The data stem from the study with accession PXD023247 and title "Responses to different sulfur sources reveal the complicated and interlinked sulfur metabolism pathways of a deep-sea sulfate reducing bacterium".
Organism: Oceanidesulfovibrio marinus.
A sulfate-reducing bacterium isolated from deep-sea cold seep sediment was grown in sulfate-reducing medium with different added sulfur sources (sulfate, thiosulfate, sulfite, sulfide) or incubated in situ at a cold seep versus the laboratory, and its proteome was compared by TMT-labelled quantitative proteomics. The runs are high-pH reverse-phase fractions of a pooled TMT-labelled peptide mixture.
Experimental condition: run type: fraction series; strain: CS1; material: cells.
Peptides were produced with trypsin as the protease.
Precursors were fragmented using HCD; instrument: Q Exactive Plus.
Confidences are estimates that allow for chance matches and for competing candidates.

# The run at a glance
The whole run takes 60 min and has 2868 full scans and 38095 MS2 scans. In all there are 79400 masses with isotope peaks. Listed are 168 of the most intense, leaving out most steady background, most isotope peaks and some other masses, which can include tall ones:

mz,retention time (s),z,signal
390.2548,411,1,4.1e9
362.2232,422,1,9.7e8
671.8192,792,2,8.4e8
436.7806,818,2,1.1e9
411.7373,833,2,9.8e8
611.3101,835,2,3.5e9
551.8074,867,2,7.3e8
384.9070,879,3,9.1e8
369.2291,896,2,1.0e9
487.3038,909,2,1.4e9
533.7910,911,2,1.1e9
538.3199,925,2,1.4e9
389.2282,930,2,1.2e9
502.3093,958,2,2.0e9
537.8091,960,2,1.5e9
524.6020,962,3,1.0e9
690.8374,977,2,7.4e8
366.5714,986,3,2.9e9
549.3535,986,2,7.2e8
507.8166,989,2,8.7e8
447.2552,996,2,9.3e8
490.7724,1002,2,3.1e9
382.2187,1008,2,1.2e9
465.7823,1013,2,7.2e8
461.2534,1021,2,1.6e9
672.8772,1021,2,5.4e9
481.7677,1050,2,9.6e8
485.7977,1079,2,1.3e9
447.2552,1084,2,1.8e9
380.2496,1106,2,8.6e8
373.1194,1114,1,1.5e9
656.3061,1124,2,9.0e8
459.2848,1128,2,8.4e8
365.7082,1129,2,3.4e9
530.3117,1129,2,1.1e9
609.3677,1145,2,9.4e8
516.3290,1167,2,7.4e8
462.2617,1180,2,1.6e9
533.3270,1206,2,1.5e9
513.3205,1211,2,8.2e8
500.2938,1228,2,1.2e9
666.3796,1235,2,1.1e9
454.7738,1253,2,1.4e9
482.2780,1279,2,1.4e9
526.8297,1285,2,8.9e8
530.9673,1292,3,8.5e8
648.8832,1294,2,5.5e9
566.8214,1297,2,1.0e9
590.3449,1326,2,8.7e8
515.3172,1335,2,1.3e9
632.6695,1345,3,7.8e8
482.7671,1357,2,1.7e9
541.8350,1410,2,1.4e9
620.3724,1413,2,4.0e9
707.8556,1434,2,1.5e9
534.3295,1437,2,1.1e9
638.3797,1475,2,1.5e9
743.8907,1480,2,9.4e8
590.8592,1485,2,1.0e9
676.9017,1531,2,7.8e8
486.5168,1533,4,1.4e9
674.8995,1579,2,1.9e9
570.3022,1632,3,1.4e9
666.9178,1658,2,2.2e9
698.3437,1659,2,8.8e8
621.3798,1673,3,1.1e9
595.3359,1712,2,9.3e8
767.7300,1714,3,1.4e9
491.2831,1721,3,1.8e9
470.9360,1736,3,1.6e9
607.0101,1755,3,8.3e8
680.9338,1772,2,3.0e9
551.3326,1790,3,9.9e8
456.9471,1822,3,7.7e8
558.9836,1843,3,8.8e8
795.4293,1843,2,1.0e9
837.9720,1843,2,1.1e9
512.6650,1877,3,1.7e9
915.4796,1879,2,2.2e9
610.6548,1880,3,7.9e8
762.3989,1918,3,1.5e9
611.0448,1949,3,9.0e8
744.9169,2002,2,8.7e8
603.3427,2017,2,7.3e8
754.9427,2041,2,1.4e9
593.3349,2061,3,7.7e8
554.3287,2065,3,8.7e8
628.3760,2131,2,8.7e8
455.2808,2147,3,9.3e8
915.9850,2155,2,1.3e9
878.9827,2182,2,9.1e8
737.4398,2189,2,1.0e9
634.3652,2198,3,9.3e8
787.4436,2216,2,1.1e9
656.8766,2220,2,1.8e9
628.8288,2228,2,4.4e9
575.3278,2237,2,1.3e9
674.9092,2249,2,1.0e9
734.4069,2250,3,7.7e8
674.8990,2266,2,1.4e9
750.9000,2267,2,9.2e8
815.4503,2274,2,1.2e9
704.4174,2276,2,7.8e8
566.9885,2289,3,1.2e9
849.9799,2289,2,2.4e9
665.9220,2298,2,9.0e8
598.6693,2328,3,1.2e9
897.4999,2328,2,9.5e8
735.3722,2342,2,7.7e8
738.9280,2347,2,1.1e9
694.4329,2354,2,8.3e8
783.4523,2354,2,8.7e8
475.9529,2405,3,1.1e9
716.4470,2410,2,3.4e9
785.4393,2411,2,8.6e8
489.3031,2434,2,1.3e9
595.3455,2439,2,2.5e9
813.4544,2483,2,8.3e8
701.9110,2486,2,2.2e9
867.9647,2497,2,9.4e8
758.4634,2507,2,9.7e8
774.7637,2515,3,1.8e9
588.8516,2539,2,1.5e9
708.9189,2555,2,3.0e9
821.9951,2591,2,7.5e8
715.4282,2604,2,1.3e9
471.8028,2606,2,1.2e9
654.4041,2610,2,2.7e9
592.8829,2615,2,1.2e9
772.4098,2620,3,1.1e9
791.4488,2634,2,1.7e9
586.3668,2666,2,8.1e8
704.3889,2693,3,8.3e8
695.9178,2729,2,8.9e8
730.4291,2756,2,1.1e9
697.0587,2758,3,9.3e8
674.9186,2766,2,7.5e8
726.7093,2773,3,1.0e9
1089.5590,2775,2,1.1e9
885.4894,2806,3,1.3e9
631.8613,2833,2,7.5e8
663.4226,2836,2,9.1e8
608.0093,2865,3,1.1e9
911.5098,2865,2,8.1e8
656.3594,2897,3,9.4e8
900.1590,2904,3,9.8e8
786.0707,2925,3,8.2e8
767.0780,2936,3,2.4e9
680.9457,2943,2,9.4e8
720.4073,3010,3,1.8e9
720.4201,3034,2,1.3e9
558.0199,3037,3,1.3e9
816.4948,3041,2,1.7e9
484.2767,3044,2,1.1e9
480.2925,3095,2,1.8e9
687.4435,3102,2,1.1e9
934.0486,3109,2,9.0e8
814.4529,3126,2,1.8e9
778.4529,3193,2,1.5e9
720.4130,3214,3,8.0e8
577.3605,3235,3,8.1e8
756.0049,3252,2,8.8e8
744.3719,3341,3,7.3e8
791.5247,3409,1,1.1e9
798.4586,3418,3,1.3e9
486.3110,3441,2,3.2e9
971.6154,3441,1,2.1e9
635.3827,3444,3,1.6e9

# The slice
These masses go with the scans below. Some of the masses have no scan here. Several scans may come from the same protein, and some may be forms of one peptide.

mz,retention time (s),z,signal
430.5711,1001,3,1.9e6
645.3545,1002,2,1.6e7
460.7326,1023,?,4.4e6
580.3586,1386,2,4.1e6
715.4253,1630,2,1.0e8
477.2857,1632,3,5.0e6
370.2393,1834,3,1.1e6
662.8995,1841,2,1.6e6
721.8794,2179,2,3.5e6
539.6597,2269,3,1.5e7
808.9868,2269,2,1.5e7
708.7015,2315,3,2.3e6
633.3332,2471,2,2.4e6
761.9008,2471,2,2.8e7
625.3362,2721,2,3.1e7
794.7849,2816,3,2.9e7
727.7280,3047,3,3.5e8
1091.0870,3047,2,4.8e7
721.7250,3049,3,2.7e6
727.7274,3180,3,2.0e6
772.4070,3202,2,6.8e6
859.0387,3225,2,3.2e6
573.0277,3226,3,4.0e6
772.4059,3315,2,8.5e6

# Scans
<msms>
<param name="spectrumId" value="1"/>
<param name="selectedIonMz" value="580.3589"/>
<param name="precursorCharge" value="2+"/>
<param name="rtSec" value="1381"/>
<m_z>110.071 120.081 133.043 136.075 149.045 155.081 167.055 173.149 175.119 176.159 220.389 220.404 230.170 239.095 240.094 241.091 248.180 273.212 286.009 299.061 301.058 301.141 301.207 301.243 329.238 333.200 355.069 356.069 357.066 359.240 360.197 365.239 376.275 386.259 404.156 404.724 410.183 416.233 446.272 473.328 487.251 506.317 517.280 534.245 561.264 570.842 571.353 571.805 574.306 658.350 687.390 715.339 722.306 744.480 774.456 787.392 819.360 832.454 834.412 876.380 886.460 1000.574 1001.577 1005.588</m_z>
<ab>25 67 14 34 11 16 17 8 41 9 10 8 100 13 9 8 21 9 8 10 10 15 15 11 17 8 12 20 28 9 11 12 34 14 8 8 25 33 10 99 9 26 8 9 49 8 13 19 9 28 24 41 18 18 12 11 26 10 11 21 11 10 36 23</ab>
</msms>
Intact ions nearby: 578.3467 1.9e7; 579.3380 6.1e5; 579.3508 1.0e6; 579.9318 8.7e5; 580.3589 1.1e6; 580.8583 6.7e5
Putative peptide: [TMT6plex]-ADTGLPK[TMT6plex], 99%
Peak identities: 376.275 y1 | 473.328 y2 | 744.480 y5 | 301.207 b1 | 416.233 b2 | 517.280 b3 | 574.306 b4 | 687.390 b5 | 273.212 a1 | 571.353 precursor-H2O 2+ | 230.170 tag ion

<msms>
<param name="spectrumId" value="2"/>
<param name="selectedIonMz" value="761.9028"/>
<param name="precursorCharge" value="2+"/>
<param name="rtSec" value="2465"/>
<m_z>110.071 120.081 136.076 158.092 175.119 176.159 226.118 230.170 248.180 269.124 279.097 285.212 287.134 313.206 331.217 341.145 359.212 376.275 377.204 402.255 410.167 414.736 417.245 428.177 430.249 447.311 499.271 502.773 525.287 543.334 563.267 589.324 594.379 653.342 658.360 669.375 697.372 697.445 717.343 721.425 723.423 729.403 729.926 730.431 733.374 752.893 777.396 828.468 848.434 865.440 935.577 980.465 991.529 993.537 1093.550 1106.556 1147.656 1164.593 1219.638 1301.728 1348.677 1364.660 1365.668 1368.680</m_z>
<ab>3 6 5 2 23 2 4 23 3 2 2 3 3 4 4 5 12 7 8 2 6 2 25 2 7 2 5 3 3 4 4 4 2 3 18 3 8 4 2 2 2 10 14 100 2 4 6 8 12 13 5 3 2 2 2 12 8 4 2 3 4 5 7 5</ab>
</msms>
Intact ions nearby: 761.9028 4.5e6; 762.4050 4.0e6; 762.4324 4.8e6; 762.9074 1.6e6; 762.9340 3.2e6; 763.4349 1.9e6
Putative peptide: [TMT6plex]-EALDAVYDLER, 99%
Peak identities: 175.119 y1 | 417.245 y3 | 865.440 y7 | 980.465 y8 | 1093.550 y9 | 1164.593 y10 | 359.212 b1 | 430.249 b2 | 543.334 b3 | 658.360 b4 | 729.403 b5 | 828.468 b6 | 991.529 b7 | 1106.556 b8 | 1219.638 b9 | 1348.677 b10 | 158.092 y1-NH3 | 287.134 y2-NH3 | 331.217 a1 | 402.255 a2 | 752.893 precursor-H2O 2+ | 136.076 imm. Y | 230.170 tag ion

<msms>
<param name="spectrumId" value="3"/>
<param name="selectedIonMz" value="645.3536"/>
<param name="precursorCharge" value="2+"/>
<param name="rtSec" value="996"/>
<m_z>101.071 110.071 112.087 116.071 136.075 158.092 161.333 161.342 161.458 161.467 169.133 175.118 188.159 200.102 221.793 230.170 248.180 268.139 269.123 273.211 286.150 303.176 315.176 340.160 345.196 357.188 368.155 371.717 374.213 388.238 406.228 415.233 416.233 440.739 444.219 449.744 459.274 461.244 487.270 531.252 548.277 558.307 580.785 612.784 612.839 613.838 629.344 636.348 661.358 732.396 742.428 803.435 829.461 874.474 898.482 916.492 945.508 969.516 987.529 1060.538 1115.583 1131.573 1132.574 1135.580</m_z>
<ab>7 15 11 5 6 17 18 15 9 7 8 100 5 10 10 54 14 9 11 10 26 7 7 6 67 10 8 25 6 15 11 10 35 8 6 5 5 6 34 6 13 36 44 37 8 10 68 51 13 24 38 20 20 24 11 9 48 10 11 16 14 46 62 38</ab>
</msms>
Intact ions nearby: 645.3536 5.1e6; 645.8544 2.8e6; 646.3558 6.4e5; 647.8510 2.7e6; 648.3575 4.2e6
Putative peptide: [TMT6plex]-DAAAAISSAQR, 99%
Peak identities: 175.118 y1 | 303.176 y2 | 374.213 y3 | 461.244 y4 | 548.277 y5 | 661.358 y6 | 732.396 y7 | 803.435 y8 | 874.474 y9 | 945.508 y10 | 345.196 b1 | 416.233 b2 | 487.270 b3 | 558.307 b4 | 629.344 b5 | 742.428 b6 | 829.461 b7 | 916.492 b8 | 987.529 b9 | 1115.583 b10 | 158.092 y1-NH3 | 286.150 y2-NH3 | 357.188 y3-NH3 | 444.219 y4-NH3 | 531.252 y5-NH3 | 898.482 b8-H2O | 969.516 b9-H2O | 388.238 a2 | 459.274 a3 | 636.348 precursor-H2O 2+ | 200.102 AQ internal | 101.071 imm. Q | 112.087 imm. R-NH3 | 230.170 tag ion

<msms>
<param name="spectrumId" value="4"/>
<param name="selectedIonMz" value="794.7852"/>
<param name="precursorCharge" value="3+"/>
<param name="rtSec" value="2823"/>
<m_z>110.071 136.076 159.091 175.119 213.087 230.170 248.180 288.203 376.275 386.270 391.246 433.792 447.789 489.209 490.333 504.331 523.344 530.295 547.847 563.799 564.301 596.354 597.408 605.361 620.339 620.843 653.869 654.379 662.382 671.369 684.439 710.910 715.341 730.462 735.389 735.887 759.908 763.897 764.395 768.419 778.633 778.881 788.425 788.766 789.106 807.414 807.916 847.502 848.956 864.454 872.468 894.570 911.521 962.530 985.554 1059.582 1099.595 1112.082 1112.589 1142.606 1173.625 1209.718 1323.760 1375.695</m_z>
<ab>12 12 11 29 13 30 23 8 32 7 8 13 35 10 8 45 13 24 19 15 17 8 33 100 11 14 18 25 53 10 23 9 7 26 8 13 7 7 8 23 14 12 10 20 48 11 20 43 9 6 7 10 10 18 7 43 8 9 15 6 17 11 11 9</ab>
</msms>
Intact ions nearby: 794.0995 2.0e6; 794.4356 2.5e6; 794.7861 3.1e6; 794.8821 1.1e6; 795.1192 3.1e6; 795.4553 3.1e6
Putative peptide: [TMT6plex]-RPGGLALLSDNPDYSPIVLR, 99%
Peak identities: 175.119 y1 | 288.203 y2 | 597.408 y5 | 684.439 y6 | 847.502 y7 | 962.530 y8 | 1059.582 y9 | 530.295 y9 2+ | 1173.625 y10 | 1375.695 y12 | 386.270 b1 | 391.246 b6 2+ | 894.570 b7 | 447.789 b7 2+ | 504.331 b8 2+ | 547.847 b9 2+ | 1209.718 b10 | 605.361 b10 2+ | 1323.760 b11 | 662.382 b11 2+ | 710.910 b12 2+ | 768.419 b13 2+ | 735.887 y13-H2O 2+ | 596.354 b10-H2O 2+ | 653.869 b11-NH3 2+ | 759.908 b13-NH3 2+ | 789.106 precursor-NH3 3+ | 213.087 PD internal | 136.076 imm. Y | 230.170 tag ion

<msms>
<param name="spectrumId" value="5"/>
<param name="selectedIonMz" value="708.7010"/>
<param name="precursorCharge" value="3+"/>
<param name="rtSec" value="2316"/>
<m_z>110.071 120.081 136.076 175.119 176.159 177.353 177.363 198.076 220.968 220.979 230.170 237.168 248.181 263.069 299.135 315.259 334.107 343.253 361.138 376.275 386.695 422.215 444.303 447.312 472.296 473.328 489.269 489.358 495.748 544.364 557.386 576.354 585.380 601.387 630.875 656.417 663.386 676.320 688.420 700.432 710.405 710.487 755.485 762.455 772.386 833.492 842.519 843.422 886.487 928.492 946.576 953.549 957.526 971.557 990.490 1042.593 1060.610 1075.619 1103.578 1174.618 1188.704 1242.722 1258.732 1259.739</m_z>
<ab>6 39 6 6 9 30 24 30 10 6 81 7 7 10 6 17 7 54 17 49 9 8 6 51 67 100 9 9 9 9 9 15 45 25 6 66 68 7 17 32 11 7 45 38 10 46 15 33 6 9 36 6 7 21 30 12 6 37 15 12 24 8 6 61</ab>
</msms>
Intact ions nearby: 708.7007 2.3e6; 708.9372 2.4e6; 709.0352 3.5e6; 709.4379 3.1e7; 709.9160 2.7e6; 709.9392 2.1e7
Putative peptide: [TMT6plex]-VC[Carbamidomethyl]PEGAFLADM[Oxidation]SGAPK[TMT6plex], 99%
Peak identities: 376.275 y1 | 473.328 y2 | 237.168 y2 2+ | 544.364 y3 | 601.387 y4 | 688.420 y5 | 489.269 b2 | 772.386 b5 | 843.422 b6 | 990.490 b7 | 1103.578 b8 | 1174.618 b9 | 886.487 y7-CH4SO | 957.526 y8-CH4SO | 334.107 ADM[Oxidation] internal | 120.081 imm. F | 230.170 tag ion
Apparently also in the isolation window: [TMT6plex]-LELAVSEAK[TMT6plex] (2+), giving 447.312 y2 | 472.296 b2 | 576.354 y3 | 585.380 b3 | 656.417 b4 | 663.386 y4 | 755.485 b5 | 762.455 y5 | 833.492 y6 | 842.519 b6 | 946.576 y7 | 971.557 b7 | 1042.593 b8 | 1075.619 y8

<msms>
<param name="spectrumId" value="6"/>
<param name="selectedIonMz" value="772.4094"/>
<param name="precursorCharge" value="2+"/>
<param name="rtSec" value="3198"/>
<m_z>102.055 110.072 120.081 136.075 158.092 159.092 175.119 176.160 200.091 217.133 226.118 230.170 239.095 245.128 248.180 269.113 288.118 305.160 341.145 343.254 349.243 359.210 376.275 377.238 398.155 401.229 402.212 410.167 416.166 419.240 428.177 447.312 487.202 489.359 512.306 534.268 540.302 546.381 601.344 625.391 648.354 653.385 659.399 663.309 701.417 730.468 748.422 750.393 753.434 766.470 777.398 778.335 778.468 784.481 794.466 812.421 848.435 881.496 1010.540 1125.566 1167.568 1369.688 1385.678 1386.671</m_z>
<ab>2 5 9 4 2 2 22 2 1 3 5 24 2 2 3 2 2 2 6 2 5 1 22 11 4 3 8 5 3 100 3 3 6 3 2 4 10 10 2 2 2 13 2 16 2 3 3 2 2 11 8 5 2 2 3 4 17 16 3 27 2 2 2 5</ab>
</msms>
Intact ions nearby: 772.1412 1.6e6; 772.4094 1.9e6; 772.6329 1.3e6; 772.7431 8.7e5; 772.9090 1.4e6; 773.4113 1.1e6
Putative peptide: [TMT6plex]-FYLLN[Deamidated]EDPFR, 90%
Peak identities: 175.119 y1 | 419.240 y3 | 534.268 y4 | 663.309 y5 | 778.335 y6 | 1167.568 y9 | 377.238 b1 | 540.302 b2 | 653.385 b3 | 766.470 b4 | 881.496 b5 | 1010.540 b6 | 1125.566 b7 | 1369.688 b9 | 158.092 y1-NH3 | 305.160 y2-NH3 | 401.229 y3-H2O | 402.212 y3-NH3 | 349.243 a1 | 512.306 a2 | 625.391 a3 | 217.133 PF-CO internal | 245.128 PF internal | 102.055 imm. E | 120.081 imm. F | 136.075 imm. Y | 230.170 tag ion

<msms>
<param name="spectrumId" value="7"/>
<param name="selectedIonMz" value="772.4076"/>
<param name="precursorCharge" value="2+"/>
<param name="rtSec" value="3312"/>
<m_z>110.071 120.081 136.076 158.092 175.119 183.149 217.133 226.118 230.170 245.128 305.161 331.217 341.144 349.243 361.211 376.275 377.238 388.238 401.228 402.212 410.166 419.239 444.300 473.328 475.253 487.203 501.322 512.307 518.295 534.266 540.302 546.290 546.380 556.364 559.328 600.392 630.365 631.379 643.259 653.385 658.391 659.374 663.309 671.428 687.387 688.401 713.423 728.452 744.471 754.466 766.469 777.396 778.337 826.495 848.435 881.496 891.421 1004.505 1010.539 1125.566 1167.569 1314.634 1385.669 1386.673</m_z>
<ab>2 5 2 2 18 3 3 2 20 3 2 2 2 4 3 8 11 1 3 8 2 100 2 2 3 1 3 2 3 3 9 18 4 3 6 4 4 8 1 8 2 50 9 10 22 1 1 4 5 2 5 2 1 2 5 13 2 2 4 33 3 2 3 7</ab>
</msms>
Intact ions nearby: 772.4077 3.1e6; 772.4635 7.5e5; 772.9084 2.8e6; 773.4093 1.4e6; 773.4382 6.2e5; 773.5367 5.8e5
Same precursor as scan 6, but 2 min later. Shared peaks include that scan's b6, b7, y1, y3, y4, y5, y6 and y9.
Putative peptide: [TMT6plex]-FYLLN[Deamidated]EDPFR, 99%
Peak identities: 175.119 y1 | 419.239 y3 | 534.266 y4 | 663.309 y5 | 778.337 y6 | 891.421 y7 | 1004.505 y8 | 1167.569 y9 | 377.238 b1 | 540.302 b2 | 653.385 b3 | 766.469 b4 | 881.496 b5 | 1010.539 b6 | 1125.566 b7 | 158.092 y1-NH3 | 305.161 y2-NH3 | 401.228 y3-H2O | 402.212 y3-NH3 | 349.243 a1 | 512.307 a2 | 217.133 PF-CO internal | 245.128 PF internal | 120.081 imm. F | 136.076 imm. Y | 230.170 tag ion

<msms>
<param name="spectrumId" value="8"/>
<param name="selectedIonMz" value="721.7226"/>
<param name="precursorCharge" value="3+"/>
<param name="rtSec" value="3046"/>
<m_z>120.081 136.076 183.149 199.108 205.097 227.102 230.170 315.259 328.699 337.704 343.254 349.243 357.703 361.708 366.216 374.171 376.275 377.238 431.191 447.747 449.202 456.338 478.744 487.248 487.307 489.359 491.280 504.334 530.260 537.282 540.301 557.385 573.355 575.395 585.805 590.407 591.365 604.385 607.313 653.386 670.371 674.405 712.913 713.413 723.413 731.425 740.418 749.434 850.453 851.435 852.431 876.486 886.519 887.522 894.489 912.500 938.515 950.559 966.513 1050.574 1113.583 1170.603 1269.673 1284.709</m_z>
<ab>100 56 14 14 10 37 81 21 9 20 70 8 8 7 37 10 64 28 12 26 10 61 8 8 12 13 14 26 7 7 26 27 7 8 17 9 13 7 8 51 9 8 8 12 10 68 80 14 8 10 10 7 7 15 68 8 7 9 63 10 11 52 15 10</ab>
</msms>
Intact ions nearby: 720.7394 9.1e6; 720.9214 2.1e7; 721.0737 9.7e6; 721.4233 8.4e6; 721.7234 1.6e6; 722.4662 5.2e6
Putative peptide: [TMT6plex]-FYISPEFGVYGT[Dehydrated]SQK[TMT6plex], 85%; else anything else, 15%
Peak identities: 376.275 y1 | 504.334 y2 | 591.365 y3 | 674.405 y4 | 337.704 y4 2+ | 731.425 y5 | 366.216 y5 2+ | 894.489 y6 | 447.747 y6 2+ | 1050.574 y8 | 377.238 b1 | 540.301 b2 | 653.386 b3 | 740.418 b4 | 966.513 b6 | 1113.583 b7 | 1170.603 b8 | 1269.673 b9 | 487.307 y2-NH3 | 573.355 y3-H2O | 328.699 y4-H2O 2+ | 713.413 y5-H2O | 357.703 y5-NH3 2+ | 349.243 a1 | 938.515 a6 | 199.108 PE-CO internal | 205.097 FG internal | 227.102 PE internal | 374.171 PEF internal | 431.191 PEFG internal | 530.260 PEFGV internal | 120.081 imm. F | 136.076 imm. Y | 230.170 tag ion

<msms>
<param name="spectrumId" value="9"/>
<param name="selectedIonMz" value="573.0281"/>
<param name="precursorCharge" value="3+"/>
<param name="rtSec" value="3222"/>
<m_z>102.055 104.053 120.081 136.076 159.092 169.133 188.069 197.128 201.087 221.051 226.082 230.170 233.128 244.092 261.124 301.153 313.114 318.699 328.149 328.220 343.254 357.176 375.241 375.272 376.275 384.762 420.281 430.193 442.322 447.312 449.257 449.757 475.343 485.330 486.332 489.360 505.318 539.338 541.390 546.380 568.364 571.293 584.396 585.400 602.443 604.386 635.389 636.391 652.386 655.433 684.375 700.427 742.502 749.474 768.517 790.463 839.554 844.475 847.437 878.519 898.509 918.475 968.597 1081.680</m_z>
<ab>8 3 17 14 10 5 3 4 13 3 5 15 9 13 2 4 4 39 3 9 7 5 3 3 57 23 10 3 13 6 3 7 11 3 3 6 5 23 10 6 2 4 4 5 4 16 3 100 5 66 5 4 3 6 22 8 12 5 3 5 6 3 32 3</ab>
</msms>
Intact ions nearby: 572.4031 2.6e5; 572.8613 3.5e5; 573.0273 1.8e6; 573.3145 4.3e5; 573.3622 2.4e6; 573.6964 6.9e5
Putative peptide: [TMT6plex]-LVVNIAELPYK[TMT6plex], 99%
Peak identities: 376.275 y1 | 539.338 y2 | 636.391 y3 | 318.699 y3 2+ | 749.474 y4 | 375.241 y4 2+ | 878.519 y5 | 343.254 b1 | 442.322 b2 | 541.390 b3 | 655.433 b4 | 768.517 b5 | 839.554 b6 | 968.597 b7 | 1081.680 b8 | 201.087 AE internal | 233.128 PY-CO internal | 261.124 PY internal | 102.055 imm. E | 136.076 imm. Y | 230.170 tag ion

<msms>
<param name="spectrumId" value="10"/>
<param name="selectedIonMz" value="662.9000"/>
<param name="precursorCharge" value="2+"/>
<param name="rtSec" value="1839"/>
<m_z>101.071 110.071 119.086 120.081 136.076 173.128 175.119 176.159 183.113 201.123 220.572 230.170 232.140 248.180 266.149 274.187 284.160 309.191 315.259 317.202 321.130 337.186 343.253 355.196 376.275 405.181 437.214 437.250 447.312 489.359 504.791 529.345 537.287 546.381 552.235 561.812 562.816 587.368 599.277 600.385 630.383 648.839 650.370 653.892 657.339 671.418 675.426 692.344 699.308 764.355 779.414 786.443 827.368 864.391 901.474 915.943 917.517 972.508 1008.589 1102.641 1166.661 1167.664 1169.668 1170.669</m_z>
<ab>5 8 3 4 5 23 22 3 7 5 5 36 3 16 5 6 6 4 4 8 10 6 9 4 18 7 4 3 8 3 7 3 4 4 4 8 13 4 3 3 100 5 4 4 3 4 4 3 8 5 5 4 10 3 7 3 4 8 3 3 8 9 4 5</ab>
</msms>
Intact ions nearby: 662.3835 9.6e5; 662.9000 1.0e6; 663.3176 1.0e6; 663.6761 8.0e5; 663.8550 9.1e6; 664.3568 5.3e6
Putative peptide: [TMT6plex]-SYGIEVAK[TMT6plex], 90%
Peak identities: 376.275 y1 | 447.312 y2 | 546.381 y3 | 675.426 y4 | 1008.589 y7 | 317.202 b1 | 537.287 b3 | 650.370 b4 | 779.414 b5 | 653.892 precursor-H2O 2+ | 136.076 imm. Y | 230.170 tag ion

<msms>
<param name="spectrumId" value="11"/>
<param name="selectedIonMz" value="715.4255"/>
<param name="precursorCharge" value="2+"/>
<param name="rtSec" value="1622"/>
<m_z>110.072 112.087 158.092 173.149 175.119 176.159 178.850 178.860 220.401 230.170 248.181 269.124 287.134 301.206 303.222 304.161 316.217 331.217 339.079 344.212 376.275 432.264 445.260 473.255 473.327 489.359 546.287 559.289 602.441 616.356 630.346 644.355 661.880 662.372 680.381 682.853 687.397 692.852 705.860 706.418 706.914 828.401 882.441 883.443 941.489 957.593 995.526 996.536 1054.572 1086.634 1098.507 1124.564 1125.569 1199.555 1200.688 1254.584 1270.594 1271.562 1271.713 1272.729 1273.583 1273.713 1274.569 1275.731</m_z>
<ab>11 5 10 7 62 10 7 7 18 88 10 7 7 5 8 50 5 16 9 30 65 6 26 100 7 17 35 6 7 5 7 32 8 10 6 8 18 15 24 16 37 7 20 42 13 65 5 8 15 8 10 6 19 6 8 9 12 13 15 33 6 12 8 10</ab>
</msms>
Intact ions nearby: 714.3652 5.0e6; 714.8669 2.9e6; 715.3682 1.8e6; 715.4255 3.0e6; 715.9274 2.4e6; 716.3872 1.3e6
Putative peptide: [TMT6plex]-NEPGSNLIK[TMT6plex], 99%
Peak identities: 376.275 y1 | 489.359 y2 | 602.441 y3 | 957.593 y7 | 1086.634 y8 | 344.212 b1 | 473.255 b2 | 828.401 b6 | 941.489 b7 | 1054.572 b8 | 316.217 a1 | 445.260 a2 | 706.418 precursor-H2O 2+ | 706.914 precursor-NH3 2+ | 230.170 tag ion

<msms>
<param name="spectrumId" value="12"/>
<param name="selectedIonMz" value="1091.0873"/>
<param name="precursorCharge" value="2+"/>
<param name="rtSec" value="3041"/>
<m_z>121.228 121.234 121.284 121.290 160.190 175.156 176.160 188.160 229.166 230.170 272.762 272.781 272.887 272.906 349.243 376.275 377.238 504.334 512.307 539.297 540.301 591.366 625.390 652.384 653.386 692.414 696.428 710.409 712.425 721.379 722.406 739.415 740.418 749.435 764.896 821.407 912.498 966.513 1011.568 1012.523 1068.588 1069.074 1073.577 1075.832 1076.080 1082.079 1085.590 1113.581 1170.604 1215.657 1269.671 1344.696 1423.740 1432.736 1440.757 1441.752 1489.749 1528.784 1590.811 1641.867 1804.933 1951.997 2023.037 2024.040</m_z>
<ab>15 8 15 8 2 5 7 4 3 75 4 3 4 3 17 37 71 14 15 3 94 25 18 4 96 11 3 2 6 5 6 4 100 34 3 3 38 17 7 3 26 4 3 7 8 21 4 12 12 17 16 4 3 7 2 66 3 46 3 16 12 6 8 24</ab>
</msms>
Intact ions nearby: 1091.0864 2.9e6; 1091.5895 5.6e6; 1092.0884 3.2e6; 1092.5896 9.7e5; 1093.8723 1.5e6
Compared with scan 8, the neutral mass is about 18.01 Da heavier. The peaks in common include scan 8's b4, b6, b7, b8, b9, y1, y2 and y3. Shifted by that mass: scan 8's y4 to 692.414, y5 to 749.435, y6 to 912.498, y8 to 1068.588.
Putative peptide: [TMT6plex]-FYISPEFGVYGTSQK[TMT6plex], 99%
Peak identities: 376.275 y1 | 504.334 y2 | 591.366 y3 | 692.414 y4 | 749.435 y5 | 912.498 y6 | 1011.568 y7 | 1068.588 y8 | 1215.657 y9 | 1344.696 y10 | 1441.752 y11 | 721.379 y11 2+ | 1528.784 y12 | 764.896 y12 2+ | 1641.867 y13 | 1804.933 y14 | 377.238 b1 | 540.301 b2 | 653.386 b3 | 740.418 b4 | 966.513 b6 | 1113.581 b7 | 1170.604 b8 | 1269.671 b9 | 1432.736 b10 | 1489.749 b11 | 1590.811 b12 | 1423.740 y11-H2O | 722.406 b4-H2O | 349.243 a1 | 512.307 a2 | 625.390 a3 | 712.425 a4 | 1085.590 a7 | 1082.079 precursor-H2O 2+ | 230.170 tag ion

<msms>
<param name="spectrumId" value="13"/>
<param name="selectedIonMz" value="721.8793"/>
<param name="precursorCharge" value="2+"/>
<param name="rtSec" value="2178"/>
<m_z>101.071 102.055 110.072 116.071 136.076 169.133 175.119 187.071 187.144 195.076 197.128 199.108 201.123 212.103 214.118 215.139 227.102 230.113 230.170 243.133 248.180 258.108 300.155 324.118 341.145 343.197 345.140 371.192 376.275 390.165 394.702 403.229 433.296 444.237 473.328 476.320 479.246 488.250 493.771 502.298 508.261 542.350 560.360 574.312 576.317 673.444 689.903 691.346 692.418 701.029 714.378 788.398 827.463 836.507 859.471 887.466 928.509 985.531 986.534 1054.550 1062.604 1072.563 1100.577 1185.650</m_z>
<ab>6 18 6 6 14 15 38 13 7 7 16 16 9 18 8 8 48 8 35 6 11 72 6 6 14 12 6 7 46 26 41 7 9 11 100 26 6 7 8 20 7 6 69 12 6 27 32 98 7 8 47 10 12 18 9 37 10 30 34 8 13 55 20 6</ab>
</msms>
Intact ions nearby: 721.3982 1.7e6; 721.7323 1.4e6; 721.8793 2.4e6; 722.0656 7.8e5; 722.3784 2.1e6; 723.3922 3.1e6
Putative peptide: AGEISGTLPDVLDR, 99%
Peak identities: 175.119 y1 | 403.229 y3 | 502.298 y4 | 714.378 y6 | 827.463 y7 | 928.509 y8 | 985.531 y9 | 1072.563 y10 | 1185.650 y11 | 258.108 b3 | 371.192 b4 | 1054.550 y10-H2O | 101.071 a2 | 230.113 a3 | 343.197 a4 | 300.155 GEI internal | 102.055 imm. E | 986.534 y9 13C

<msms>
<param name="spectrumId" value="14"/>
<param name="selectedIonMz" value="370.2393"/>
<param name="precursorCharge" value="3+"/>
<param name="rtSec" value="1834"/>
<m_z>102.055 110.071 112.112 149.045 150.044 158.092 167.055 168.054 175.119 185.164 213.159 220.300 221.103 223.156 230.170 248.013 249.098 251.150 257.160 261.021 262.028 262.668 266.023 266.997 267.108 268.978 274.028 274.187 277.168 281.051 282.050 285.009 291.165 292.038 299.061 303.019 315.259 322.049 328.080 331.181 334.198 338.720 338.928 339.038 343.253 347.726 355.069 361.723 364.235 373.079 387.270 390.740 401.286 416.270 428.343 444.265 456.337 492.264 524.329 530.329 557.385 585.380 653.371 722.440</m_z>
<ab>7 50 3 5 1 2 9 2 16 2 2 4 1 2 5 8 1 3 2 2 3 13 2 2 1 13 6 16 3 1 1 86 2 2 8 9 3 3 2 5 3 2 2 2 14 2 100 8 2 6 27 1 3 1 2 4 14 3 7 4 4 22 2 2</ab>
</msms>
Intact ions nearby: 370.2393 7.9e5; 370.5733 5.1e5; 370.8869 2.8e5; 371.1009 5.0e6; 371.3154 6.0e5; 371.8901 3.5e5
Putative peptide: [TMT6plex]-LLEHIVR, 50%; else [TMT6plex]-LLEHLVR, 50%
Peak identities, assuming the first: 175.119 y1 | 274.187 y2 | 387.270 y3 | 524.329 y4 | 262.668 y4 2+ | 653.371 y5 | 343.253 b1 | 456.337 b2 | 585.380 b3 | 722.440 b4 | 361.723 b4 2+ | 158.092 y1-NH3 | 257.160 y2-NH3 | 315.259 a1 | 428.343 a2 | 557.385 a3 | 364.235 precursor-H2O 3+ | 102.055 imm. E | 110.071 imm. H | 230.170 tag ion

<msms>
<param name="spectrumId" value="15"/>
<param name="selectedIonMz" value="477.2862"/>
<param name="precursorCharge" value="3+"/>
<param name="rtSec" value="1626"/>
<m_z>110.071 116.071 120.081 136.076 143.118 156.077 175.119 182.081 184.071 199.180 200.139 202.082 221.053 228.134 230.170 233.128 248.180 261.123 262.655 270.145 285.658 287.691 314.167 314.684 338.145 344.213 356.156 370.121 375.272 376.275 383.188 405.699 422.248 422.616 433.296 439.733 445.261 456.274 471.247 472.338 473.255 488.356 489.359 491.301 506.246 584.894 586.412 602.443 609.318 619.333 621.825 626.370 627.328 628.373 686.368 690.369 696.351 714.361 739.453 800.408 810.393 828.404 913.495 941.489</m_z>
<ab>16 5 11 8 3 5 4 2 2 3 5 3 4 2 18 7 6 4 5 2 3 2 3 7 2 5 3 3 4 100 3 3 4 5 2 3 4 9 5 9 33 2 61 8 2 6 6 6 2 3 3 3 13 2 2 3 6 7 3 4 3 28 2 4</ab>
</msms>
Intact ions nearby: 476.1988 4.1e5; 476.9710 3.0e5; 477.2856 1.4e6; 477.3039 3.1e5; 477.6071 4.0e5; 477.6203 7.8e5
Same neutral mass as scan 11, at another charge and at about the same time. The peaks in common include scan 11's b1, b2, b6, b7, y1, y2 and y3.
Putative peptide: [TMT6plex]-NEPGSNLIK[TMT6plex], 99%
Peak identities: 376.275 y1 | 489.359 y2 | 602.443 y3 | 344.213 b1 | 473.255 b2 | 627.328 b4 | 714.361 b5 | 828.404 b6 | 941.489 b7 | 609.318 b4-H2O | 696.351 b5-H2O | 810.393 b6-H2O | 445.261 a2 | 686.368 a5 | 800.408 a6 | 913.495 a7 | 184.071 SN-H2O internal | 200.139 NL-CO internal | 202.082 SN internal | 228.134 NL internal | 356.156 PGSN internal | 230.170 tag ion

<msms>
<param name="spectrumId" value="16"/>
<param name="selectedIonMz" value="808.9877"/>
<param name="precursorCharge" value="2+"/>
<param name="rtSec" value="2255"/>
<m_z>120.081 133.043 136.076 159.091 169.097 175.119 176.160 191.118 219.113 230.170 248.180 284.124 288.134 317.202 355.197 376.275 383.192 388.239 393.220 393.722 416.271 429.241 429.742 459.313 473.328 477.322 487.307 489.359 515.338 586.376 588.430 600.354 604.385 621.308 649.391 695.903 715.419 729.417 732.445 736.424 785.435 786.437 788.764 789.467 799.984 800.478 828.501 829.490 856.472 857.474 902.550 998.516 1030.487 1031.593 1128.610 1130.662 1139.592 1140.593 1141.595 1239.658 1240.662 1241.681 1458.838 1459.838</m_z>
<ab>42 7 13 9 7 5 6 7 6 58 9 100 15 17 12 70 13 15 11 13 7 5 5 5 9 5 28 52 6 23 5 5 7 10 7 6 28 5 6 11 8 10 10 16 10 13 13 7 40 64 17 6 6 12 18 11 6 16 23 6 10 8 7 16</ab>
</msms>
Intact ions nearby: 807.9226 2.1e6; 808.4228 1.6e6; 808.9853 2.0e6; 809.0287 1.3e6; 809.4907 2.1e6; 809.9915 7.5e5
Putative peptide: [TMT6plex]-SAVVEIGQDIK[TMT6plex], 99%
Peak identities: 376.275 y1 | 489.359 y2 | 604.385 y3 | 732.445 y4 | 789.467 y5 | 902.550 y6 | 1031.593 y7 | 1130.662 y8 | 317.202 b1 | 388.239 b2 | 487.307 b3 | 586.376 b4 | 715.419 b5 | 828.501 b6 | 1128.610 b9 | 459.313 a3 | 799.984 precursor-H2O 2+ | 800.478 precursor-NH3 2+ | 230.170 tag ion

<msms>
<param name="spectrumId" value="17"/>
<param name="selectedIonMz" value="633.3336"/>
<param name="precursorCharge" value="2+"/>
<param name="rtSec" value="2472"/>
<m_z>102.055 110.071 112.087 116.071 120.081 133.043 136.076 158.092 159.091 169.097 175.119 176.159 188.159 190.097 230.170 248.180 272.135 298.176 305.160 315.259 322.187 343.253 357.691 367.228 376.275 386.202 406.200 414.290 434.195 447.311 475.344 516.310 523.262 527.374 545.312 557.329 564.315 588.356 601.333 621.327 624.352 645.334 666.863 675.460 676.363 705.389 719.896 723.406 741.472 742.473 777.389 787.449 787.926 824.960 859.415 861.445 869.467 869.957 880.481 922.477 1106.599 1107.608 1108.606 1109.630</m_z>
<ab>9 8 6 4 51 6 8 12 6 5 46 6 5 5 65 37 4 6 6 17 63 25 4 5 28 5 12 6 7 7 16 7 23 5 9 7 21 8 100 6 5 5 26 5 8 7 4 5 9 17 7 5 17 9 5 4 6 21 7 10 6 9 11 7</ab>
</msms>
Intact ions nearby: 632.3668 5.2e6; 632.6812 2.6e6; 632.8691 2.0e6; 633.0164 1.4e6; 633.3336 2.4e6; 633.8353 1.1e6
Putative peptide: [TMT6plex]-LM[Oxidation]MPPEFR, 60%; else [TMT6plex]-LMM[Oxidation]PPEFR, 40%
Peak identities, assuming the first: 175.119 y1 | 322.187 y2 | 645.334 y5 | 343.253 b1 | 621.327 b3 | 158.092 y1-NH3 | 305.160 y2-NH3 | 859.415 y7-CH4SO | 557.329 b3-CH4SO | 880.481 b6-CH4SO | 315.259 a1 | 601.333 precursor-CH4SO 2+ | 102.055 imm. E | 112.087 imm. R-NH3 | 120.081 imm. F | 230.170 tag ion

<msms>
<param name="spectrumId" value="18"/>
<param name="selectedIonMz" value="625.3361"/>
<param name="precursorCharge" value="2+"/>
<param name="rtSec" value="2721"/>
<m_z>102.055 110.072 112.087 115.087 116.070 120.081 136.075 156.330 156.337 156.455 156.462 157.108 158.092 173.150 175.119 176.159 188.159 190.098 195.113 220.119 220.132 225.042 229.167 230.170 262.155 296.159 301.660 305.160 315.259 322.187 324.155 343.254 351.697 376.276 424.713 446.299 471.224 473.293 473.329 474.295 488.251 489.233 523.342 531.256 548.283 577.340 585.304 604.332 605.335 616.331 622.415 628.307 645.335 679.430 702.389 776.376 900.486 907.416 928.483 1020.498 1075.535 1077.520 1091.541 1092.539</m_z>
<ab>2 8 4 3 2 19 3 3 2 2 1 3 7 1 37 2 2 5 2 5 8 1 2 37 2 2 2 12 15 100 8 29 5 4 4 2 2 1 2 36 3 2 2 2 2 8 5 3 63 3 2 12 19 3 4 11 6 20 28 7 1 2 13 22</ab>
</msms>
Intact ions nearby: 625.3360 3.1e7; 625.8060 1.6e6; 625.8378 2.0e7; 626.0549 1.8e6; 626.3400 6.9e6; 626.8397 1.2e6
Putative peptide: [TMT6plex]-LMMPPEFR, 99%
Peak identities: 175.119 y1 | 322.187 y2 | 548.283 y4 | 645.335 y5 | 776.376 y6 | 907.416 y7 | 343.254 b1 | 474.295 b2 | 605.335 b3 | 702.389 b4 | 928.483 b6 | 157.108 y1-H2O | 158.092 y1-NH3 | 305.160 y2-NH3 | 531.256 y4-NH3 | 628.307 y5-NH3 | 315.259 a1 | 446.299 a2 | 577.340 a3 | 900.486 a6 | 616.331 precursor-H2O 2+ | 195.113 PP internal | 324.155 PPE internal | 471.224 PPEF internal | 102.055 imm. E | 112.087 imm. R-NH3 | 120.081 imm. F | 230.170 tag ion

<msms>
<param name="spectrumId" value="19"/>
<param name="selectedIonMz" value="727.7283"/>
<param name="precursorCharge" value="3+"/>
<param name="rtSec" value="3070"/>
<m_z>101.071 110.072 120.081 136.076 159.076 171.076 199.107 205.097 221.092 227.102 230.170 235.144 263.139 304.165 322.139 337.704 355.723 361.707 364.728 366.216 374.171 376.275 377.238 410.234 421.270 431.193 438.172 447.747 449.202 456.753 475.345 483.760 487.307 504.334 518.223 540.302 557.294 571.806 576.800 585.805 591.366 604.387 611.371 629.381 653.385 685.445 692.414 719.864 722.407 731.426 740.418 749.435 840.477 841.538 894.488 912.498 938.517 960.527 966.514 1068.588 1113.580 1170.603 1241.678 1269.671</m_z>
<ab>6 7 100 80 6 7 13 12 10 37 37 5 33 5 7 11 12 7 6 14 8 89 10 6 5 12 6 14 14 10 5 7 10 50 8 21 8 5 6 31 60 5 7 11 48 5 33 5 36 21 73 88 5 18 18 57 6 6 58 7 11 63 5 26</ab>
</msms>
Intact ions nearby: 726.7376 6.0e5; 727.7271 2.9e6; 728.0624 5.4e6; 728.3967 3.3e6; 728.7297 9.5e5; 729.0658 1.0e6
The same neutral mass as scan 12, at another charge and at about the same time. The peaks in common include that scan's b9, y1, y2, y3, y4, y5, y6 and y8.
Putative peptide: [TMT6plex]-FYISPEFGVYGTSQK[TMT6plex], 99%
Peak identities: 376.275 y1 | 504.334 y2 | 591.366 y3 | 692.414 y4 | 749.435 y5 | 912.498 y6 | 456.753 y6 2+ | 1068.588 y8 | 377.238 b1 | 540.302 b2 | 653.385 b3 | 740.418 b4 | 966.514 b6 | 1113.580 b7 | 1170.603 b8 | 1269.671 b9 | 487.307 y2-NH3 | 337.704 y4-H2O 2+ | 731.426 y5-H2O | 366.216 y5-H2O 2+ | 894.488 y6-H2O | 447.747 y6-H2O 2+ | 722.407 b4-H2O | 938.517 a6 | 1241.678 a9 | 159.076 GT internal | 199.107 PE-CO internal | 205.097 FG internal | 221.092 YG internal | 227.102 PE internal | 235.144 VY-CO internal | 263.139 VY internal | 304.165 FGV internal | 322.139 YGT internal | 374.171 PEF internal | 431.193 PEFG internal | 101.071 imm. Q | 120.081 imm. F | 136.076 imm. Y | 230.170 tag ion

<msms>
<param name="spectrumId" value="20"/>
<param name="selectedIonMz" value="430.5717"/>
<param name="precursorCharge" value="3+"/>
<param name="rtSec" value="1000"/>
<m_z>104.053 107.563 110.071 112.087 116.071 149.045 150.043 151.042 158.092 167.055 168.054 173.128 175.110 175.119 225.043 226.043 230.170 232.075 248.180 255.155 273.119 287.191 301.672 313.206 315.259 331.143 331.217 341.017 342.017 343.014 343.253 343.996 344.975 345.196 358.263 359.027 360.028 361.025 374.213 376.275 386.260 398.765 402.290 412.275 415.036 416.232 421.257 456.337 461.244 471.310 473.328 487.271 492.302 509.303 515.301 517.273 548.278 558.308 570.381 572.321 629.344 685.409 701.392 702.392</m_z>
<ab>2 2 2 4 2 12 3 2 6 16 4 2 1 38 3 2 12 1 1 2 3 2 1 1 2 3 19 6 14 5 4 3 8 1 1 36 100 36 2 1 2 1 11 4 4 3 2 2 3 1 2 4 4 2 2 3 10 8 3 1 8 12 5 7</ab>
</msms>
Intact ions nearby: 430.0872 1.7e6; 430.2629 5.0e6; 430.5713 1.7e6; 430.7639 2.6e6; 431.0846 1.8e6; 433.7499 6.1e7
The same neutral mass as scan 3, in a different charge state and at about the same time. Shared peaks include scan 3's b2, b3, b4, b5, y1, y3, y4 and y5.
Putative peptide: [TMT6plex]-DAAAAISSAQR, 99%
Peak identities: 175.119 y1 | 374.213 y3 | 461.244 y4 | 548.278 y5 | 345.196 b1 | 416.232 b2 | 487.271 b3 | 558.308 b4 | 629.344 b5 | 158.092 y1-NH3 | 112.087 imm. R-NH3 | 230.170 tag ion

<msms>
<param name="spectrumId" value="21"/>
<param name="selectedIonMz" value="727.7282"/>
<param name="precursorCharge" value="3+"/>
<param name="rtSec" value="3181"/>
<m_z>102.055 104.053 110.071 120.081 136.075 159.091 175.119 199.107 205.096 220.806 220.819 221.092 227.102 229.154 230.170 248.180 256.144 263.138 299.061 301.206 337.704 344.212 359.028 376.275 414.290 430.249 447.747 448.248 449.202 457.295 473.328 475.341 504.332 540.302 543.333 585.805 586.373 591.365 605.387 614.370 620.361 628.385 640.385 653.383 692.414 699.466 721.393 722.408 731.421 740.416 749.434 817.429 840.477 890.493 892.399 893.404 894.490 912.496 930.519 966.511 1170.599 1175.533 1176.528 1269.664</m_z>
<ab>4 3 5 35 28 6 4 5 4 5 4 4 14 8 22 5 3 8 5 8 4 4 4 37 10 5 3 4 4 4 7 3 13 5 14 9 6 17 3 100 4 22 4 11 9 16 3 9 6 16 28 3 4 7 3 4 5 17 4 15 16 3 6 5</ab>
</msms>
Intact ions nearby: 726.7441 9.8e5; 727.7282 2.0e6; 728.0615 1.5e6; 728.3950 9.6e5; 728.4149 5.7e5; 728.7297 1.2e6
Same precursor as scan 19, but 2 min later. Recurring here: that scan's b8, b9, y1, y2, y3, y4, y5 and y6.
Putative peptide: [TMT6plex]-FYISPEFGVYGTSQK[TMT6plex], 99%
Peak identities: 376.275 y1 | 504.332 y2 | 591.365 y3 | 692.414 y4 | 749.434 y5 | 912.496 y6 | 540.302 b2 | 653.383 b3 | 740.416 b4 | 966.511 b6 | 1170.599 b8 | 1269.664 b9 | 337.704 y4-H2O 2+ | 731.421 y5-H2O | 894.490 y6-H2O | 447.747 y6-H2O 2+ | 722.408 b4-H2O | 199.107 PE-CO internal | 205.096 FG internal | 221.092 YG internal | 227.102 PE internal | 263.138 VY internal | 102.055 imm. E | 120.081 imm. F | 136.075 imm. Y | 230.170 tag ion

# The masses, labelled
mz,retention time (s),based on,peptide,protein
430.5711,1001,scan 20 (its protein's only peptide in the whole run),[TMT6plex]-DAAAAISSAQR,cobB (rests on one peptide)
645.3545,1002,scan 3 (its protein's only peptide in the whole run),[TMT6plex]-DAAAAISSAQR,cobB (rests on one peptide)
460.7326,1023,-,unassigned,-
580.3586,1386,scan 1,[TMT6plex]-ADTGLPK[TMT6plex],mutS
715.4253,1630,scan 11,[TMT6plex]-NEPGSNLIK[TMT6plex],Type II secretion system F family protein (A0A6P1ZG46)
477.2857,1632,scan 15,[TMT6plex]-NEPGSNLIK[TMT6plex],Type II secretion system F family protein (A0A6P1ZG46)
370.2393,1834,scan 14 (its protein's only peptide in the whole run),[TMT6plex]-LLEHIVR (I or L uncertain),ATP-binding protein (A0ABX6NF95) (rests on one peptide)
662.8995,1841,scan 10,[TMT6plex]-SYGIEVAK[TMT6plex],mutS
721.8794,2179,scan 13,AGEISGTLPDVLDR,Type II secretion system F family protein (A0A6P1ZG46)
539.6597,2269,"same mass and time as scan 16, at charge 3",[TMT6plex]-SAVVEIGQDIK[TMT6plex],Type II secretion system F family protein (A0A6P1ZG46)
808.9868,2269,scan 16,[TMT6plex]-SAVVEIGQDIK[TMT6plex],Type II secretion system F family protein (A0A6P1ZG46)
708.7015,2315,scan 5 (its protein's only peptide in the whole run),[TMT6plex]-VC[Carbamidomethyl]PEGAFLADM[Oxidation]SGAPK[TMT6plex],4Fe-4S ferredoxin (A0ABX6NKB0) (rests on one peptide)
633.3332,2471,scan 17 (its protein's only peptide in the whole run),[TMT6plex]-LM[Oxidation]MPPEFR (site uncertain),mraZ (rests on one peptide)
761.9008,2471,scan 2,[TMT6plex]-EALDAVYDLER,mutS
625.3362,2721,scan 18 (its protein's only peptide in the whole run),[TMT6plex]-LMMPPEFR,mraZ (rests on one peptide)
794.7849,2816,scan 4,[TMT6plex]-RPGGLALLSDNPDYSPIVLR,Transcriptional regulator (A0A6P1ZCQ5)
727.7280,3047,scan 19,[TMT6plex]-FYISPEFGVYGTSQK[TMT6plex],Porin family protein (A0A6P1ZGC4)
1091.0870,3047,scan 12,[TMT6plex]-FYISPEFGVYGTSQK[TMT6plex],Porin family protein (A0A6P1ZGC4)
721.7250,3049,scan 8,[TMT6plex]-FYISPEFGVYGT[Dehydrated]SQK[TMT6plex],Porin family protein (A0A6P1ZGC4)
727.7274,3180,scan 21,[TMT6plex]-FYISPEFGVYGTSQK[TMT6plex],Porin family protein (A0A6P1ZGC4)
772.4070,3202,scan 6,[TMT6plex]-FYLLN[Deamidated]EDPFR,Porin family protein (A0A6P1ZGC4)
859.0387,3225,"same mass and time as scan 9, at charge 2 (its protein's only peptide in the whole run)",[TMT6plex]-LVVNIAELPYK[TMT6plex],NAD(P)/FAD-dependent oxidoreductase (A0A6P1ZG25) (rests on one peptide)
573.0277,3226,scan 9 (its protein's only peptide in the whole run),[TMT6plex]-LVVNIAELPYK[TMT6plex],NAD(P)/FAD-dependent oxidoreductase (A0A6P1ZG25) (rests on one peptide)
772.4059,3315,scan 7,[TMT6plex]-FYLLN[Deamidated]EDPFR,Porin family protein (A0A6P1ZGC4)

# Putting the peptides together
- Scans 1, 2 and 10: 3 peptides of DNA mismatch repair protein MutS (mutS, A0A6P1ZJL9). These scans cover residues 344-354, 465-471 and 782-789 of its 896 residues.
- Scans 6, 7, 8, 12, 19 and 21: 2 peptides of Porin family protein (DQK91_12955, A0A6P1ZGC4). These scans cover residues 31-45 and 102-111 of its 183 residues.
- Scans 11, 13, 15 and 16: 3 peptides of Type II secretion system F family protein (DQK91_13420, A0A6P1ZG46). These scans cover residues 45-53, 102-112 and 138-151 of its 404 residues.